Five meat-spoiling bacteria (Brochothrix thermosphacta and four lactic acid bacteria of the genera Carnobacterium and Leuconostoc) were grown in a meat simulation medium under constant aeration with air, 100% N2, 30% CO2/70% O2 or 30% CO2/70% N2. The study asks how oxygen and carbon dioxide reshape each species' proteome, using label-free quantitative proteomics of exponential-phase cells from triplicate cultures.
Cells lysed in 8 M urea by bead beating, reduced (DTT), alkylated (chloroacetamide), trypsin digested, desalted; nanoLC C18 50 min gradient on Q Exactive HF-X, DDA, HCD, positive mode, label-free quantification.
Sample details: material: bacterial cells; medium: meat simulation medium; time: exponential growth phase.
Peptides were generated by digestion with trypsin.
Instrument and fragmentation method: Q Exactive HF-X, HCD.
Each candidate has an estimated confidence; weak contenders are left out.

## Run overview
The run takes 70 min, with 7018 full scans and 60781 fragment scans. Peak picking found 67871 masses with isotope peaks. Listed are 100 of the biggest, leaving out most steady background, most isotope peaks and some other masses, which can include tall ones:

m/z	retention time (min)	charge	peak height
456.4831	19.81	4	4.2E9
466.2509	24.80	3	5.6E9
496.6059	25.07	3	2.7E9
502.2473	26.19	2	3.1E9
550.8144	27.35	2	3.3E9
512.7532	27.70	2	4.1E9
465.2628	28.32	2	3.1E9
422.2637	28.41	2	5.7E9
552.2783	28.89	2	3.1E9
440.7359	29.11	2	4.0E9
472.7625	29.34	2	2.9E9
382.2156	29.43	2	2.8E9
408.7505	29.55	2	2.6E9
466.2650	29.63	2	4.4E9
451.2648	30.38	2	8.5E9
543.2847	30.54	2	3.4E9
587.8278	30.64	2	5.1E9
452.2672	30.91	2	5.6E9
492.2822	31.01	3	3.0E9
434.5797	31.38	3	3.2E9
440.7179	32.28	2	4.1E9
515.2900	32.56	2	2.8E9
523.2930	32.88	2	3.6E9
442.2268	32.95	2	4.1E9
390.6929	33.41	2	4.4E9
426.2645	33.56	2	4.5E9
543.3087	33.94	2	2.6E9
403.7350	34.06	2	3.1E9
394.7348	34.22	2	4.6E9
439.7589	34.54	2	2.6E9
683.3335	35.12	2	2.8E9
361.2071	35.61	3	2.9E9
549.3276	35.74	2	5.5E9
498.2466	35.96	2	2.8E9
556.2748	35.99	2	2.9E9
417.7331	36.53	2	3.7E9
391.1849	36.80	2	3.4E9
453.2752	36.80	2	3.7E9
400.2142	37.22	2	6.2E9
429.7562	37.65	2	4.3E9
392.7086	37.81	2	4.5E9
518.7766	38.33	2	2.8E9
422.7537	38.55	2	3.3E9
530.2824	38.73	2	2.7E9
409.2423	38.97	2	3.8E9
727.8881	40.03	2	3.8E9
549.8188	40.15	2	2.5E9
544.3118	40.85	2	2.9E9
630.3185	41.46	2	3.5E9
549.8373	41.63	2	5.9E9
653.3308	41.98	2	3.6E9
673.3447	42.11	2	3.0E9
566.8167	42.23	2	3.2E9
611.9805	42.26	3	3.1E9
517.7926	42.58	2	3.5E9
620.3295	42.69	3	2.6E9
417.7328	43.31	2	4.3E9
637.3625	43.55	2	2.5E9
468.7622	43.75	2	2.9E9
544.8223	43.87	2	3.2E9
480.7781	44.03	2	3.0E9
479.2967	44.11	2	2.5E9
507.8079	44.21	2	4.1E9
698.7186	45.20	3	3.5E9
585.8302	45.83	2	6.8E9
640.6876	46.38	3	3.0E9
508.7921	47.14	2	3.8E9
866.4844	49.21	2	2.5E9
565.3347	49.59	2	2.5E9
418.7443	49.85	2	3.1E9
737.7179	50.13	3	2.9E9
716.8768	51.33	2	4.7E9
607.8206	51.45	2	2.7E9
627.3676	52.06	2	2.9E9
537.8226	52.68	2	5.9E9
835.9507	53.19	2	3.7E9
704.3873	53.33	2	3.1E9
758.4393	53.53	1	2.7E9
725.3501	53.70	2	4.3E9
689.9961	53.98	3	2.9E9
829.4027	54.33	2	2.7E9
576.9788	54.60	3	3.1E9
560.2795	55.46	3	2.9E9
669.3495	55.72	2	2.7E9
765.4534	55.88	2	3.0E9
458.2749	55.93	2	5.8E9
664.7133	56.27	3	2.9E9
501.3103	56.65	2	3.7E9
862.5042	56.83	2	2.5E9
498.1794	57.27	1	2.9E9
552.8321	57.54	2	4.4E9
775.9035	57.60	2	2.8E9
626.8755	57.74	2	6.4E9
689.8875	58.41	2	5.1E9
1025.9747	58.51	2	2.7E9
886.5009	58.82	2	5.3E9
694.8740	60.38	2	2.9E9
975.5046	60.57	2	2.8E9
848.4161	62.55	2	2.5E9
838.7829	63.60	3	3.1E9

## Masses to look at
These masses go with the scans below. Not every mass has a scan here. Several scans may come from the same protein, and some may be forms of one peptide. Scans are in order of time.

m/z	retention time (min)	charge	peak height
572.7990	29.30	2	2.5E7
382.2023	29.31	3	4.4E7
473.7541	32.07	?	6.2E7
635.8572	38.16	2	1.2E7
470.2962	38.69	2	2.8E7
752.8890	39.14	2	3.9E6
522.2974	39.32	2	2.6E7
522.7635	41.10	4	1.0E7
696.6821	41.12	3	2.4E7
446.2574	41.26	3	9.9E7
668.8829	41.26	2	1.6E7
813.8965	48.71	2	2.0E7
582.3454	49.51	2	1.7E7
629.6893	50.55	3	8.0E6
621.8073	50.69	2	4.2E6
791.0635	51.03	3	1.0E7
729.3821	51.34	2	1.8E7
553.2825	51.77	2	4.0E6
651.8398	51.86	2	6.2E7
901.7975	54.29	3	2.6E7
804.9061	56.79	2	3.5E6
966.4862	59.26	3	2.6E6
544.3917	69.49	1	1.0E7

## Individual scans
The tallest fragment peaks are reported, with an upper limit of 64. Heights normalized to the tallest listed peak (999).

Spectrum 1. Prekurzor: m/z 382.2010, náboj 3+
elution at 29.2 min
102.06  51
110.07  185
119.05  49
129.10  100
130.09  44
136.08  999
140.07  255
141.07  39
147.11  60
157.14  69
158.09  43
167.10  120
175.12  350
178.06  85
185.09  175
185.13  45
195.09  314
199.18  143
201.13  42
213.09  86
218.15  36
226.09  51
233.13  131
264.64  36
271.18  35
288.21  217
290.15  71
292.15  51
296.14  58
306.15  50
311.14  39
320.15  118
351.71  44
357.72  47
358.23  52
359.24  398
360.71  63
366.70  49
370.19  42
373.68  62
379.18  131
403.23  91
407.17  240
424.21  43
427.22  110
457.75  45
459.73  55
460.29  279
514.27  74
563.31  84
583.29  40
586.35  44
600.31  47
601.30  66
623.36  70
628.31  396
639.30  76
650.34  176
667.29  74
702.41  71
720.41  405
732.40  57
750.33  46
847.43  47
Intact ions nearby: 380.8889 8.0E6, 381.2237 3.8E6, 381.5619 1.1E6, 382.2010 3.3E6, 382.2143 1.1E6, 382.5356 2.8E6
Sequences that fit: {"ETGHPYTALR": "99%"}
Peaks accounted for: 102.06 [a1] | 110.07 [imm H] | 136.08 [imm Y] | 157.14 [AL-28 internal] | 158.09 [y1-17] | 167.10 [GH-28 internal] | 175.12 [y1] | 185.13 [AL internal] | 195.09 [GH internal] | 213.09 [b2-18] | 271.18 [y2-17] | 288.21 [y2] | 296.14 [TGH internal] | 351.71 [y6-18(2+)] | 359.24 [y3] | 360.71 [y6(2+)] | 407.17 [b4-18] | 457.75 [y8(2+)] | 460.29 [y4] | 623.36 [y5] | 667.29 [b6-18] | 702.41 [y6-18] | 720.41 [y6]

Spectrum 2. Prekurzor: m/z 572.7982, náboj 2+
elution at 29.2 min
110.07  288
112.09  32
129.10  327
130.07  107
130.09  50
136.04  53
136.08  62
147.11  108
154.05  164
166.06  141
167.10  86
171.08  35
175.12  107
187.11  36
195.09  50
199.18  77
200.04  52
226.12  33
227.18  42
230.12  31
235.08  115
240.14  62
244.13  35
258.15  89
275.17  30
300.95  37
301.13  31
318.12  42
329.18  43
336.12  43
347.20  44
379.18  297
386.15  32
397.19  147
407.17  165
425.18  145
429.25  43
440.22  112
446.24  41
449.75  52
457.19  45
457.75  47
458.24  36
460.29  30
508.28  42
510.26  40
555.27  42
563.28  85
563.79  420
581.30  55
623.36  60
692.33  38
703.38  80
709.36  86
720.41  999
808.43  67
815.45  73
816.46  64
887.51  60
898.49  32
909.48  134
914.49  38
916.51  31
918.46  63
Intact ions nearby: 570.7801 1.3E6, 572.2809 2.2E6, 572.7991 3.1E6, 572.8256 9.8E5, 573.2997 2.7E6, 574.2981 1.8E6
Same neutral mass as scan 1, in a different charge state and at about the same time. Recurring here: that scan's y1, y4, y5, y6 and y8(2+).
Sequences that fit: {"ETGHPYTALR": "99%"}
Peaks accounted for: 110.07 [imm H] | 112.09 [imm R-17] | 136.08 [imm Y] | 175.12 [y1] | 397.19 [a4] | 407.17 [b4-18] | 425.18 [b4] | 429.25 [y7(2+)] | 457.75 [y8(2+)] | 460.29 [y4] | 508.28 [y9(2+)] | 563.79 [precursor-18(2+)] | 623.36 [y5] | 703.38 [y6-17] | 720.41 [y6] | 914.49 [y8]

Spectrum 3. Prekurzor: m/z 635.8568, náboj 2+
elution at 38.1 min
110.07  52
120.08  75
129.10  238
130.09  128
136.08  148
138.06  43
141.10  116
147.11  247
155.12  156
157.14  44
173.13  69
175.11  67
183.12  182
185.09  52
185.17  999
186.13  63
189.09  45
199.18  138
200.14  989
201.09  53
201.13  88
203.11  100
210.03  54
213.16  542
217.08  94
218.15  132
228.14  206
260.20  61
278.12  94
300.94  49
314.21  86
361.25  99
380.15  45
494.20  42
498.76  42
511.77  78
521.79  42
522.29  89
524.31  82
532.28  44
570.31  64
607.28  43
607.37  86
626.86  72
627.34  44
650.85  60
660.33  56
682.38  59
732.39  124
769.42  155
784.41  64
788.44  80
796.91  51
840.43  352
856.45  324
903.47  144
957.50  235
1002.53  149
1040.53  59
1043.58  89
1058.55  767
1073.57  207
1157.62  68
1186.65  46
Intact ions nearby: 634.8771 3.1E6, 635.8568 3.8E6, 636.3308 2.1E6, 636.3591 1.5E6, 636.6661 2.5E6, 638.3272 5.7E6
Sequences that fit: {"IVTTSSSAYTLK": "99%"}
Peaks accounted for: 129.10 [y1-18] | 130.09 [y1-17] | 136.08 [imm Y] | 147.11 [y1] | 173.13 [VT-28 internal] | 183.12 [VT-18 internal] | 185.09 [TT-18 internal] | 185.17 [a2] | 189.09 [TS internal] | 201.13 [VT internal] | 203.11 [TT internal] | 213.16 [b2] | 260.20 [y2] | 314.21 [b3] | 361.25 [y3] | 524.31 [y4] | 570.31 [y11-18(2+)] | 627.34 [precursor-17(2+)] | 682.38 [y6] | 769.42 [y7] | 856.45 [y8] | 957.50 [y9] | 1040.53 [y10-18] | 1058.55 [y10] | 1157.62 [y11]
Likely interfering peptide: NISEYNLAVDKQNAEAK (3+, m/z 636.33): 218.15 [y2] | 228.14 [b2] | 532.28 [y5] | 607.28 [b5] | 788.44 [y7] | 903.47 [y8] | 1002.53 [y9] | 1073.57 [y10]

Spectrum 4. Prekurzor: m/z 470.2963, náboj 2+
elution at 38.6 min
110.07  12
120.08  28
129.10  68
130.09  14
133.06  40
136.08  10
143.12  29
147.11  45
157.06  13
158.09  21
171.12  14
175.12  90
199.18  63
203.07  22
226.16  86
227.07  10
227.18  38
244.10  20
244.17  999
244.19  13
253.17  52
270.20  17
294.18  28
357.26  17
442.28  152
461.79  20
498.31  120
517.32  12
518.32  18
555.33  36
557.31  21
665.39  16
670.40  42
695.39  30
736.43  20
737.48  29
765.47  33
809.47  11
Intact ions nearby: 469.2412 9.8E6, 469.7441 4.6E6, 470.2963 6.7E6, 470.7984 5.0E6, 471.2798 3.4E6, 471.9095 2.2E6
Sequences that fit: {"LRIDGPLR": "99%"}
Peaks accounted for: 158.09 [y1-17] | 175.12 [y1] | 253.17 [b2-17] | 270.20 [b2] | 442.28 [y4] | 461.79 [precursor-17(2+)] | 498.31 [b4] | 555.33 [b5] | 557.31 [y5] | 670.40 [y6] | 737.48 [a7] | 765.47 [b7] | 809.47 [y7-17]

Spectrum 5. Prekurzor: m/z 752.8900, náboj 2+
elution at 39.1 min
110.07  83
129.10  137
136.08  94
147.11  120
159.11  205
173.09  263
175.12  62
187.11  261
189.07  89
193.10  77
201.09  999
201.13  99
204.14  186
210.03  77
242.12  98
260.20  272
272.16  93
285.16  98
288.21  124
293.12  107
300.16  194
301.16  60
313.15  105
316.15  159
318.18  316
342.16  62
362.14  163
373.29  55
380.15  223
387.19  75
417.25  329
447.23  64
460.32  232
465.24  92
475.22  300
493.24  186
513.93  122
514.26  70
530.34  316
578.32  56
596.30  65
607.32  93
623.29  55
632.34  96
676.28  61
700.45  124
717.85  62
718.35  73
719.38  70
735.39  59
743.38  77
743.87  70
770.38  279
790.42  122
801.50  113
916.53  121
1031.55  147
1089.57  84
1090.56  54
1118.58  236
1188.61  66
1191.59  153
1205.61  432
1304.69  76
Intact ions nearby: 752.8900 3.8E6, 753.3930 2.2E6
Sequences that fit: no confident match

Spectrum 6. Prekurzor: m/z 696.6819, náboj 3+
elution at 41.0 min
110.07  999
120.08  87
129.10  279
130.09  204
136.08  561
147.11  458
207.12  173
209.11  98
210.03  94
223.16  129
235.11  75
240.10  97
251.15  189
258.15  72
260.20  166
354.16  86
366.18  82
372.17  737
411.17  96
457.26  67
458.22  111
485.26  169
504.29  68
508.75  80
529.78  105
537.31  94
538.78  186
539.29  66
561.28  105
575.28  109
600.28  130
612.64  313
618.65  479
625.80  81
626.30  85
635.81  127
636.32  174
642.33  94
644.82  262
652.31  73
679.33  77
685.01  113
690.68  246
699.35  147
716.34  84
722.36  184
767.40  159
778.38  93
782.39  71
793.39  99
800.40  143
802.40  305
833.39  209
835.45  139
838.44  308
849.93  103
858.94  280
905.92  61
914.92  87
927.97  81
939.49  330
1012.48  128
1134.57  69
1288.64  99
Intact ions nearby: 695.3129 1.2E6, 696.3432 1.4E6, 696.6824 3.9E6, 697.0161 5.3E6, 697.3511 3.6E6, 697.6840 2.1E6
Sequences that fit: {"YAHLDVTPDHTATENYLK": "99%"}
Peaks accounted for: 110.07 [imm H] | 129.10 [y1-18] | 130.09 [y1-17] | 136.08 [imm Y] | 147.11 [y1] | 207.12 [a2] | 209.11 [AH internal] | 223.16 [HL-28 internal] | 235.11 [b2] | 251.15 [HL internal] | 260.20 [y2] | 354.16 [b3-18] | 366.18 [HLD internal] | 372.17 [b3] | 457.26 [a4] | 485.26 [b4] | 529.78 [y9-18(2+)] | 537.31 [y4] | 538.78 [y9(2+)] | 575.28 [b10(2+)] | 600.28 [b5] | 618.65 [y16(3+)] | 625.80 [b11(2+)] | 626.30 [b11(2+) M+1] | 635.81 [y11-18(2+)] | 636.32 [y11-18(2+) M+1] | 642.33 [y17(3+)] | 644.82 [y11(2+)] | 652.31 [b12-18(2+)] | 690.68 [precursor-18(3+)] | 699.35 [b6] | 767.40 [y6] | 782.39 [b7-18] | 793.39 [y14-18(2+)] | 800.40 [b7] | 802.40 [y14(2+)] | 833.39 [b15(2+)] | 838.44 [y7] | 849.93 [y15-18(2+)] | 858.94 [y15(2+)] | 905.92 [b16-18(2+)] | 914.92 [b16(2+)] | 939.49 [y8] | 1012.48 [b9] | 1288.64 [y11]

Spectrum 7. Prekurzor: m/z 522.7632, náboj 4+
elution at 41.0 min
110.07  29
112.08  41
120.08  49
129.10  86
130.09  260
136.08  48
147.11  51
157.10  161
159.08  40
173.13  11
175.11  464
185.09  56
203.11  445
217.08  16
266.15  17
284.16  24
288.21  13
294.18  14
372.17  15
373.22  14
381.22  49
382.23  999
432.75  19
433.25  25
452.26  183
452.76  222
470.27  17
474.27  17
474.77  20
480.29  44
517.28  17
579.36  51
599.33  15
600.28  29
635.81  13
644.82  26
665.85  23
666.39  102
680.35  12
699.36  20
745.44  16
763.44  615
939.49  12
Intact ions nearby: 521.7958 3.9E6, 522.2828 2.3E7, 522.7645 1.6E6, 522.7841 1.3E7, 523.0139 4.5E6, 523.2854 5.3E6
The same neutral mass as scan 6, at another charge and at about the same time. The peaks in common include that scan's b3, b5, b6, y1, y8 and y11(2+).
Sequences that fit: {"YAHLDVTPDHTATENYLK": "90%"}
Peaks accounted for: 110.07 [imm H] | 129.10 [y1-18] | 130.09 [y1-17] | 136.08 [imm Y] | 147.11 [y1] | 372.17 [b3] | 600.28 [b5] | 635.81 [y11-18(2+)] | 644.82 [y11(2+)] | 699.36 [b6] | 939.49 [y8]

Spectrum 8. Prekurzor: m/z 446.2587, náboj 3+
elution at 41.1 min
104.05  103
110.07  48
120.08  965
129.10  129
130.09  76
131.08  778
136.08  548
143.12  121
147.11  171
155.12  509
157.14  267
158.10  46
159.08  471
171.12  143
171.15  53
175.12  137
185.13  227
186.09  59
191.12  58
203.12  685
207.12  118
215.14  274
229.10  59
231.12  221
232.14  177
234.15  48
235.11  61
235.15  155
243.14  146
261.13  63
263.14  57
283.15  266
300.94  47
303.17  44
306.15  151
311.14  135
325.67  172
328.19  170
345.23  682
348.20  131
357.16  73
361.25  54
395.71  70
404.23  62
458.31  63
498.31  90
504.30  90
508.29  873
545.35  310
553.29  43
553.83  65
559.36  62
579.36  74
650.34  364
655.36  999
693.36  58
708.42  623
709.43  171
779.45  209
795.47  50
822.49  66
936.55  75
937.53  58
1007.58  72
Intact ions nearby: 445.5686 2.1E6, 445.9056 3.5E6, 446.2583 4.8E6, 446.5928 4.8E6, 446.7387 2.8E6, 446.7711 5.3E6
Sequences that fit: {"VMVANNPLHTLK": "90%"}
Peaks accounted for: 104.05 [imm M] | 110.07 [imm H] | 129.10 [y1-18] | 130.09 [y1-17] | 147.11 [y1] | 203.12 [a2] | 231.12 [b2] | 361.25 [y3] | 498.31 [y4] | 504.30 [y9(2+)] | 553.83 [y10(2+)] | 822.49 [y7] | 936.55 [y8] | 1007.58 [y9]

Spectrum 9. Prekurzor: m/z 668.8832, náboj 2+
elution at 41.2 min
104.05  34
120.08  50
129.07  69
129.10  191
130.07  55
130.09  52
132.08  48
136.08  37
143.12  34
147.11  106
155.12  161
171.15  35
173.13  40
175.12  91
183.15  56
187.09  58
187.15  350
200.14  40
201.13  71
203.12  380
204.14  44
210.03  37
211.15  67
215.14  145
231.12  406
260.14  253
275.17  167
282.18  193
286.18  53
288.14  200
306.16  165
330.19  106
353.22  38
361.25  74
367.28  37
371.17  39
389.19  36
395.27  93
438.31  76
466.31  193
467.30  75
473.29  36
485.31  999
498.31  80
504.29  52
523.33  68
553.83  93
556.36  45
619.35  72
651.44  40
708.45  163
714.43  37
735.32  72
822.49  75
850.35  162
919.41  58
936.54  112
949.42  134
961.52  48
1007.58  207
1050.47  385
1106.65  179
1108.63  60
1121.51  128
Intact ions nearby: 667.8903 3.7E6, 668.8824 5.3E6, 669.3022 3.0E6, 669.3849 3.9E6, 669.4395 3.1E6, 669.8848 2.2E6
The same neutral mass as scan 8, in a different charge state and at about the same time. Recurring here: that scan's y1, y3, y4, y7, y8, y9, y9(2+) and y10(2+).
Sequences that fit: {"VMVANNPLHTLK": "99%"}
Peaks accounted for: 104.05 [imm M] | 129.10 [y1-18] | 130.09 [y1-17] | 147.11 [y1] | 203.12 [a2] | 231.12 [b2] | 330.19 [b3] | 361.25 [y3] | 498.31 [y4] | 504.29 [y9(2+)] | 553.83 [y10(2+)] | 619.35 [y11(2+)] | 708.45 [y6] | 822.49 [y7] | 936.54 [y8] | 1007.58 [y9] | 1106.65 [y10]
Likely interfering peptide: TWTVDNEADMR (2+, m/z 669.30): 175.12 [y1] | 288.14 [b2] | 306.16 [y2] | 389.19 [b3] | 735.32 [y6] | 850.35 [y7] | 949.42 [y8] | 1050.47 [y9]

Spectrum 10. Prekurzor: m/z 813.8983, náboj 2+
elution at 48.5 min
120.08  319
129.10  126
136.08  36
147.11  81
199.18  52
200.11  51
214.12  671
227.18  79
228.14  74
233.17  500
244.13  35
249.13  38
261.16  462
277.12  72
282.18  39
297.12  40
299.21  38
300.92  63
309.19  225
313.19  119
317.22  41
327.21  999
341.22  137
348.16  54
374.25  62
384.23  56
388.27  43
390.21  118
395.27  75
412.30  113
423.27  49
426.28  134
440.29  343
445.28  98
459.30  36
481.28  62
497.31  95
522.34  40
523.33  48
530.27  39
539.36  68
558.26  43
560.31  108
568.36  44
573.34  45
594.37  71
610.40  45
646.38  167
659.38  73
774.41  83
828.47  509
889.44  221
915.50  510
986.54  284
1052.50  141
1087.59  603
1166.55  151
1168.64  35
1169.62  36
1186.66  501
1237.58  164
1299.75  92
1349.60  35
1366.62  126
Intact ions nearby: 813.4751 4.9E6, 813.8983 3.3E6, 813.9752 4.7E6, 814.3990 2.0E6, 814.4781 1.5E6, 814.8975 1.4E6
Sequences that fit: {"LFEANYDDVDALNK": "99%"}
Peaks accounted for: 120.08 [imm F] | 129.10 [y1-18] | 136.08 [imm Y] | 147.11 [y1] | 233.17 [a2] | 244.13 [y2-17] | 261.16 [b2] | 348.16 [FEA internal] | 374.25 [y3] | 390.21 [b3] | 445.28 [y4] | 558.26 [b5-17] | 560.31 [y5] | 659.38 [y6] | 774.41 [y7] | 889.44 [y8] | 1052.50 [y9] | 1166.55 [y10] | 1237.58 [y11] | 1349.60 [b12-17] | 1366.62 [b12]

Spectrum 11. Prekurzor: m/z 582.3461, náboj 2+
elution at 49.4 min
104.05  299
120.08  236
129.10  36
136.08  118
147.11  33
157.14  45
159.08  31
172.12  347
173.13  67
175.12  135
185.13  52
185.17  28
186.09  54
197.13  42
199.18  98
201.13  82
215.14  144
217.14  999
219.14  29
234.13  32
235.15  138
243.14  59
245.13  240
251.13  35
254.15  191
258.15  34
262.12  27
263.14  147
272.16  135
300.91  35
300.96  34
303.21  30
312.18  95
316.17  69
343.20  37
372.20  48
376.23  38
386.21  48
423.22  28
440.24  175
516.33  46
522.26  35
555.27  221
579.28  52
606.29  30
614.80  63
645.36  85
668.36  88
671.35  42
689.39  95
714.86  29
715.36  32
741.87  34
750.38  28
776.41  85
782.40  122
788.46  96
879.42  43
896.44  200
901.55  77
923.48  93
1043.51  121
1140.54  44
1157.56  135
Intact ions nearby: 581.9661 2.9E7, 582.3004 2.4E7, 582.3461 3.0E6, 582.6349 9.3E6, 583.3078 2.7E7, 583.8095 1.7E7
Sequences that fit: {"VYIVSGLEVGK": "90%"}
Peaks accounted for: 129.10 [y1-18] | 136.08 [imm Y] | 147.11 [y1] | 235.15 [a2] | 245.13 [b2-18] | 263.14 [b2] | 303.21 [y3] | 376.23 [b3] | 689.39 [y7] | 788.46 [y8] | 901.55 [y9]

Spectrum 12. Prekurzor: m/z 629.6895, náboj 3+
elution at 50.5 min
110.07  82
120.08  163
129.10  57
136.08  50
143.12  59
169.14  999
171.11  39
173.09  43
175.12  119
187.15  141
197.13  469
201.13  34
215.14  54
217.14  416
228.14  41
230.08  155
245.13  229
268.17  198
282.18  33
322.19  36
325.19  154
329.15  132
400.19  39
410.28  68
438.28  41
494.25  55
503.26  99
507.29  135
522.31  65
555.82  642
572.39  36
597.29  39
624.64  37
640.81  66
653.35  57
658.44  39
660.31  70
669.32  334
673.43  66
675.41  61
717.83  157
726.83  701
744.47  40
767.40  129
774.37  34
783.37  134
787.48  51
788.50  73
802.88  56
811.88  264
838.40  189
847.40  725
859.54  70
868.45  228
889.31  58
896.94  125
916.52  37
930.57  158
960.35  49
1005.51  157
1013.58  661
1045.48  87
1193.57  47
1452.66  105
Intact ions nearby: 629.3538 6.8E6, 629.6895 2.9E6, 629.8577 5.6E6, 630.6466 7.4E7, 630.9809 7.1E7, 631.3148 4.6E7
Sequences that fit: {"ATLVAKDDAADAATAALLGK selected as M+1": "50%", "IVNHRLHTSVMKSHAR selected as M+1": "5%", "something unlisted": "45%"}
Fragments explained for the leading candidate: 129.10 [y1-18] | 173.09 [b2] | 268.17 [b3-18] | 438.28 [b5-18] | 572.39 [y6] | 673.43 [y7] | 744.47 [y8] | 868.45 [b9-17]

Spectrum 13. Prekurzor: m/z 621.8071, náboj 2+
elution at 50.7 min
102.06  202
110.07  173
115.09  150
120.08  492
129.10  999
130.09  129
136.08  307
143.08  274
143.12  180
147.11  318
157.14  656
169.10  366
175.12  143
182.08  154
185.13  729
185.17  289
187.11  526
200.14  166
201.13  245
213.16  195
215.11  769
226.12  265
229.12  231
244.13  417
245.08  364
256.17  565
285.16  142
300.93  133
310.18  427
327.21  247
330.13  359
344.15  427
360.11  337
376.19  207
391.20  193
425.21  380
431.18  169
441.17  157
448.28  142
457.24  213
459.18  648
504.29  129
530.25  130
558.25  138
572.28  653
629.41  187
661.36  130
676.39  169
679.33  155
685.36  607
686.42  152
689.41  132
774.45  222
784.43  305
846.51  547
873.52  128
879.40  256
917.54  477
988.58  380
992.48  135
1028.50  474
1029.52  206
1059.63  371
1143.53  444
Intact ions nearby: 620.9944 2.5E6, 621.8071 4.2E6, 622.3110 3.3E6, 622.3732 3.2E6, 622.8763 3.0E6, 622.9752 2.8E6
Sequences that fit: {"VDDEVLFDKY": "99%"}
Peaks accounted for: 102.06 [imm E] | 120.08 [imm F] | 136.08 [imm Y] | 182.08 [y1] | 187.11 [a2] | 215.11 [b2] | 310.18 [y2] | 330.13 [b3] | 344.15 [DEV internal] | 360.11 [DDE internal] | 376.19 [LFD internal] | 391.20 [FDK internal] | 425.21 [y3] | 431.18 [a4] | 441.17 [b4-18] | 457.24 [DEVL internal] | 459.18 [b4] | 530.25 [a5] | 558.25 [b5] | 572.28 [y4] | 685.36 [y5] | 784.43 [y6] | 1028.50 [y8] | 1143.53 [y9]

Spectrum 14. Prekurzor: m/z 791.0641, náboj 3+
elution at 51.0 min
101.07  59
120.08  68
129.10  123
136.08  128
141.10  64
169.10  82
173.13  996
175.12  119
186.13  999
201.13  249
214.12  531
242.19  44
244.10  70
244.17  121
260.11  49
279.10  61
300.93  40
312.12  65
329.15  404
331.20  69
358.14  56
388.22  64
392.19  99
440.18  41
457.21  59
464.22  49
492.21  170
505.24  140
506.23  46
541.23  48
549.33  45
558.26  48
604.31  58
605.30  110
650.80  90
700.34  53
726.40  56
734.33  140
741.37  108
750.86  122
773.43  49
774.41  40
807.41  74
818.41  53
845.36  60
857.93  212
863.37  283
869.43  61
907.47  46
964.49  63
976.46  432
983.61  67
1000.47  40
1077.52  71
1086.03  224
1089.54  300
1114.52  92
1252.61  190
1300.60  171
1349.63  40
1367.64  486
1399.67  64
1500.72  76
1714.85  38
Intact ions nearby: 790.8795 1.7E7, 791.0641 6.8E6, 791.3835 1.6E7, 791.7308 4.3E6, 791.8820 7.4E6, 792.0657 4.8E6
Sequences that fit: {"TVGGENVTLTVWNMQHVSQDR": "99%"}
Peaks accounted for: 101.07 [imm Q] | 173.13 [a2] | 175.12 [y1] | 201.13 [b2] | 214.12 [VGG internal] | 244.10 [GGE internal] | 358.14 [GGEN internal] | 505.24 [y4] | 541.23 [b6-17] | 558.26 [b6] | 604.31 [y5] | 650.80 [y10(2+)] | 700.34 [y11(2+)] | 741.37 [y6] | 750.86 [y12(2+)] | 807.41 [y13(2+)] | 857.93 [y14(2+)] | 869.43 [y7] | 907.47 [y15(2+)] | 964.49 [y16(2+)] | 1000.47 [y8] | 1077.52 [y19-17(2+)] | 1086.03 [y19(2+)] | 1114.52 [y9] | 1300.60 [y10] | 1399.67 [y11] | 1500.72 [y12] | 1714.85 [y14]

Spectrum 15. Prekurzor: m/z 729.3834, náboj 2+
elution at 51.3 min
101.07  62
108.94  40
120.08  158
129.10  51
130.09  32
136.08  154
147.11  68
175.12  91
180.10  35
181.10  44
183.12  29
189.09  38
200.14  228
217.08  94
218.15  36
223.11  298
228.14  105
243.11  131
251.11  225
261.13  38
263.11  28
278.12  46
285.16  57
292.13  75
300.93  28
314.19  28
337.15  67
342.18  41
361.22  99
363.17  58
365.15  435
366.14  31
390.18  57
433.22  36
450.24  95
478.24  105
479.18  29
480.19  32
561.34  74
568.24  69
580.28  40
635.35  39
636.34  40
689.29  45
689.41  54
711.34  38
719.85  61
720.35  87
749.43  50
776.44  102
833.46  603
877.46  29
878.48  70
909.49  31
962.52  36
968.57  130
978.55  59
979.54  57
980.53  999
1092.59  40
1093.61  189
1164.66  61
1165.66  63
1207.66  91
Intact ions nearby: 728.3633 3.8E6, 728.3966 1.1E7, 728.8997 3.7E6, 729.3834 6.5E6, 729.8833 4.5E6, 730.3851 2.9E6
Sequences that fit: {"SYNIFGSQSISVR": "99%"}
Peaks accounted for: 101.07 [imm Q] | 120.08 [imm F] | 136.08 [imm Y] | 175.12 [y1] | 200.14 [NI-28 internal] | 223.11 [a2] | 228.14 [NI internal] | 251.11 [b2] | 278.12 [YN internal] | 292.13 [FGS internal] | 337.15 [a3] | 361.22 [y3] | 365.15 [b3] | 450.24 [a4] | 478.24 [b4] | 561.34 [y5] | 689.41 [y6] | 776.44 [y7] | 833.46 [y8] | 962.52 [y9-18] | 980.53 [y9] | 1093.61 [y10] | 1207.66 [y11]

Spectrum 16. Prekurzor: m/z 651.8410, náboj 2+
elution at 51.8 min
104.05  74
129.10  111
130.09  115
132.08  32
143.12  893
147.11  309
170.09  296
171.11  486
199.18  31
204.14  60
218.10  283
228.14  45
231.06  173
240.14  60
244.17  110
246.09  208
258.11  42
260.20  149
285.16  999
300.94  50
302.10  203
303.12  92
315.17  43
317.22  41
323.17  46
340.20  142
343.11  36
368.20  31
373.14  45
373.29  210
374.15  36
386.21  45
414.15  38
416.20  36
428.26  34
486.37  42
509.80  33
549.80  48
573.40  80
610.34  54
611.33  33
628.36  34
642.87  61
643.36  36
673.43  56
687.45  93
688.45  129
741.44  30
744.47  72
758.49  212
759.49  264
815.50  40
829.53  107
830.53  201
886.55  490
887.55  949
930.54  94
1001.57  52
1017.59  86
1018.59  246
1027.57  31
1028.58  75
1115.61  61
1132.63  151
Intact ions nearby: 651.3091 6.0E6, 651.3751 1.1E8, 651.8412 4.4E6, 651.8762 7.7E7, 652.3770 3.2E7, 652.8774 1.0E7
Sequences that fit: {"DDAADAATAALLGK": "90%"}
Peaks accounted for: 129.10 [y1-18] | 130.09 [y1-17] | 147.11 [y1] | 204.14 [y2] | 231.06 [b2] | 302.10 [b3] | 317.22 [y3] | 373.14 [b4] | 673.43 [y7] | 744.47 [y8] | 815.50 [y9] | 930.54 [y10] | 1001.57 [y11]
Likely interfering peptide: GINMGAANSILIK (2+, m/z 651.37): 171.11 [b2] | 260.20 [y2] | 285.16 [b3] | 373.29 [y3] | 416.20 [b4] | 486.37 [y4] | 573.40 [y5] | 687.45 [y6] | 758.49 [y7] | 829.53 [y8] | 886.55 [y9] | 1017.59 [y10]

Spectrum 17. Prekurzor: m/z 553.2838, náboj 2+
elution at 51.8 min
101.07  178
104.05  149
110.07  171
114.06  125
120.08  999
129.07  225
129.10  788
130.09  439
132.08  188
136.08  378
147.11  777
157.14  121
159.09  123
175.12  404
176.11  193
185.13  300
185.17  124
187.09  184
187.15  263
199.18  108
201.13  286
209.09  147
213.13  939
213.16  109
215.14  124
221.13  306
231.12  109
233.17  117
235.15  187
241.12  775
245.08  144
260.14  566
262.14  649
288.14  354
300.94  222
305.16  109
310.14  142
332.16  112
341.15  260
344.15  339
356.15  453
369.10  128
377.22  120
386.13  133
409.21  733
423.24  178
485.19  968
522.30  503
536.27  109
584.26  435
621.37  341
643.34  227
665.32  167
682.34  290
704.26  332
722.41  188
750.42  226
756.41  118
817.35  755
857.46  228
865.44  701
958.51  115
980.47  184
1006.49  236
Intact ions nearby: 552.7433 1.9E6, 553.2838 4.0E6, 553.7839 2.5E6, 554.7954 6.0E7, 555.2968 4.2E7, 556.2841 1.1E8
Sequences that fit: {"[+26.0157]-VDDEVLFDK": "90%"}
Peaks accounted for: 120.08 [imm F] | 129.10 [y1-18] | 130.09 [y1-17] | 147.11 [y1] | 185.17 [VL-28 internal] | 213.13 [a2] | 213.16 [VL internal] | 241.12 [b2] | 245.08 [DE internal] | 262.14 [y2] | 344.15 [DEV internal] | 356.15 [b3] | 409.21 [y3] | 485.19 [b4] | 522.30 [y4] | 584.26 [b5] | 621.37 [y5] | 750.42 [y6] | 865.44 [y7] | 980.47 [y8]

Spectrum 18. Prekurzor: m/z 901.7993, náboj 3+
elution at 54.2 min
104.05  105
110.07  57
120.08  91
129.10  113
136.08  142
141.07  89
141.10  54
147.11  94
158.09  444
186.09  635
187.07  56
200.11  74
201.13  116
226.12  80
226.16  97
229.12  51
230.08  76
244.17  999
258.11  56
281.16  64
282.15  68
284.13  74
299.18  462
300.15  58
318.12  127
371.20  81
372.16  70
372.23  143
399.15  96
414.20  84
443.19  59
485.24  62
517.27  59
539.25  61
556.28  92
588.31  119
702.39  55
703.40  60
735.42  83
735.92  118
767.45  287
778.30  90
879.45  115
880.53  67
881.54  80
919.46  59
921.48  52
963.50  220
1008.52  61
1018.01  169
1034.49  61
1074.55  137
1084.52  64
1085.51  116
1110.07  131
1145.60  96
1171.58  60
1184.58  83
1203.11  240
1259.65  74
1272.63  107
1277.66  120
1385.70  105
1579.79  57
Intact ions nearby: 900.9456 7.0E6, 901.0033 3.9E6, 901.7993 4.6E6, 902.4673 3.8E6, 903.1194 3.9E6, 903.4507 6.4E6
Sequences that fit: {"NAIDAAINQNVGHITYSSFVGATDPK": "98%"}
Peaks accounted for: 110.07 [imm H] | 120.08 [imm F] | 129.10 [y1-18] | 136.08 [imm Y] | 147.11 [y1] | 158.09 [a2] | 186.09 [b2] | 187.07 [DA internal] | 201.13 [ID-28 internal] | 226.16 [y2-18] | 229.12 [ID internal] | 244.17 [y2] | 258.11 [DAA internal] | 281.16 [b3-18] | 282.15 [b3-17] | 299.18 [b3] | 371.20 [AIDA internal] | 414.20 [b4] | 485.24 [b5] | 539.25 [b6-17] | 556.28 [b6] | 588.31 [y6] | 921.48 [y9] | 1008.52 [y10] | 1018.01 [y19(2+)] | 1074.55 [y20(2+)] | 1110.07 [y21(2+)] | 1145.60 [y22(2+)] | 1171.58 [y11] | 1203.11 [y23(2+)] | 1259.65 [y24(2+)] | 1272.63 [y12] | 1385.70 [y13] | 1579.79 [y15]

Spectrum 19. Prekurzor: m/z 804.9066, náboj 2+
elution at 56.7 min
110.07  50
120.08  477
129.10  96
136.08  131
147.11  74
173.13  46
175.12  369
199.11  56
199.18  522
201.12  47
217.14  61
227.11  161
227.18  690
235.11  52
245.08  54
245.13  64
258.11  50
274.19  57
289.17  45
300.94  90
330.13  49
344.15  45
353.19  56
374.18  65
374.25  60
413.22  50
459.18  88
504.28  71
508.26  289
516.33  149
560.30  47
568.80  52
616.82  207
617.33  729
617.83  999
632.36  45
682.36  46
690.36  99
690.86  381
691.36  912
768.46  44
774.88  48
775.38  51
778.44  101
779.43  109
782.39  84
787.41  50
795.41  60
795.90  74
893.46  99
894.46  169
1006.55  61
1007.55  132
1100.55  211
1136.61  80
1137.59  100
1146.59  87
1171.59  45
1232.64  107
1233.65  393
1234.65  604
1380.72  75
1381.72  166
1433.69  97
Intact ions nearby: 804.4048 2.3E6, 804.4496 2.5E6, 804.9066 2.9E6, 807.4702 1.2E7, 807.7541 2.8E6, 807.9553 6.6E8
Sequences that fit: not identified

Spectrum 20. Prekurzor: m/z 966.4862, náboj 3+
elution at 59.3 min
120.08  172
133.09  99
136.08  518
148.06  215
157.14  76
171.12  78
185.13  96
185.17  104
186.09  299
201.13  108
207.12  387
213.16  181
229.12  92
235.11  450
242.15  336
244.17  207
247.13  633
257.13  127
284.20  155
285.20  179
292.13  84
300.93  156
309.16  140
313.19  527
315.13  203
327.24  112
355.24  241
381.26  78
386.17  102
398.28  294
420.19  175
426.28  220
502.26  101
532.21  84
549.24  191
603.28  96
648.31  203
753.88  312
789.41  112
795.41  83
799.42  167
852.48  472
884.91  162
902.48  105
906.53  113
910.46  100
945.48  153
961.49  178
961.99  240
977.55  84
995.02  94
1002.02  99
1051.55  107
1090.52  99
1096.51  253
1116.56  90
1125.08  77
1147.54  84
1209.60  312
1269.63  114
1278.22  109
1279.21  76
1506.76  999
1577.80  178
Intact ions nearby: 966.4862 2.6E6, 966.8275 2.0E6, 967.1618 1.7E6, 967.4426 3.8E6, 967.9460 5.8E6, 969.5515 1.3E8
Sequences that fit: {"YAGQEVSFEGTDYLALHEKDIVAIVE selected as M+1": "90%"}
Peaks accounted for: 120.08 [imm F] | 136.08 [imm Y] | 148.06 [y1] | 207.12 [a2] | 229.12 [y2-18] | 235.11 [b2] | 247.13 [y2] | 257.13 [AGQ internal] | 284.20 [IVA internal] | 292.13 [b3] | 315.13 [GQE internal] | 386.17 [AGQE internal] | 420.19 [b4] | 532.21 [b5-17] | 549.24 [b5] | 648.31 [b6] | 1116.56 [y20-17(2+)] | 1125.08 [y20(2+)]

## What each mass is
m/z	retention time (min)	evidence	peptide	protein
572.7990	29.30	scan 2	ETGHPYTALR	NmrA family NAD(P)-binding protein (A0AB35FWK6)
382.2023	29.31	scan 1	ETGHPYTALR	NmrA family NAD(P)-binding protein (A0AB35FWK6)
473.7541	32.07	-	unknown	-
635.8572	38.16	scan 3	IVTTSSSAYTLK	cydB
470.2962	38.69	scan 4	LRIDGPLR	cydB
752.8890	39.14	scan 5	unknown	-
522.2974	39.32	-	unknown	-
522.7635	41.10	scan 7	YAHLDVTPDHTATENYLK	NmrA family NAD(P)-binding protein (A0AB35FWK6)
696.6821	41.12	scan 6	YAHLDVTPDHTATENYLK	NmrA family NAD(P)-binding protein (A0AB35FWK6)
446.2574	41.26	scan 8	VMVANNPLHTLK	cydB
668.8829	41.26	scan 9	VMVANNPLHTLK	cydB
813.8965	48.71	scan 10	LFEANYDDVDALNK	NmrA family NAD(P)-binding protein (A0AB35FWK6)
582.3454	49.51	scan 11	VYIVSGLEVGK	NmrA family NAD(P)-binding protein (A0AB35FWK6)
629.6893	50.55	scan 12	ATLVAKDDAADAATAALLGK selected as M+1 (uncertain)	NmrA family NAD(P)-binding protein (A0AB35FWK6), if the peptide is right
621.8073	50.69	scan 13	VDDEVLFDKY	groES
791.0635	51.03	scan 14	TVGGENVTLTVWNMQHVSQDR	NmrA family NAD(P)-binding protein (A0AB35FWK6)
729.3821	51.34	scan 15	SYNIFGSQSISVR	NmrA family NAD(P)-binding protein (A0AB35FWK6)
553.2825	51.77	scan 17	[+26.0157]-VDDEVLFDK	groES
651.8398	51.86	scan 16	DDAADAATAALLGK	NmrA family NAD(P)-binding protein (A0AB35FWK6)
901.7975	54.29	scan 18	NAIDAAINQNVGHITYSSFVGATDPK	NmrA family NAD(P)-binding protein (A0AB35FWK6)
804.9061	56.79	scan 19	unknown	-
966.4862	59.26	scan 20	YAGQEVSFEGTDYLALHEKDIVAIVE selected as M+1	groES
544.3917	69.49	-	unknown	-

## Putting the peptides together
- Scans 1, 2, 6, 7, 10, 11, 14, 15, 16 and 18: 8 peptides of NmrA family NAD(P)-binding protein (KII88_00450, A0AB35FWK6). These scans cover residues 24-44, 55-68, 76-86, 93-146, 184-197 and 203-215 of its 320 residues. Scan 12 may belong here too.
- Scans 3, 4, 8 and 9: 3 peptides of Cytochrome d ubiquinol oxidase subunit II (cydB, A0AB35G054). These scans cover residues 183-190 and 279-302 of its 337 residues.
- Scans 13, 17 and 20: 3 peptides of Co-chaperonin GroES (groES, A0AB35G1H9). These scans cover residues 60-94 of its 94 residues.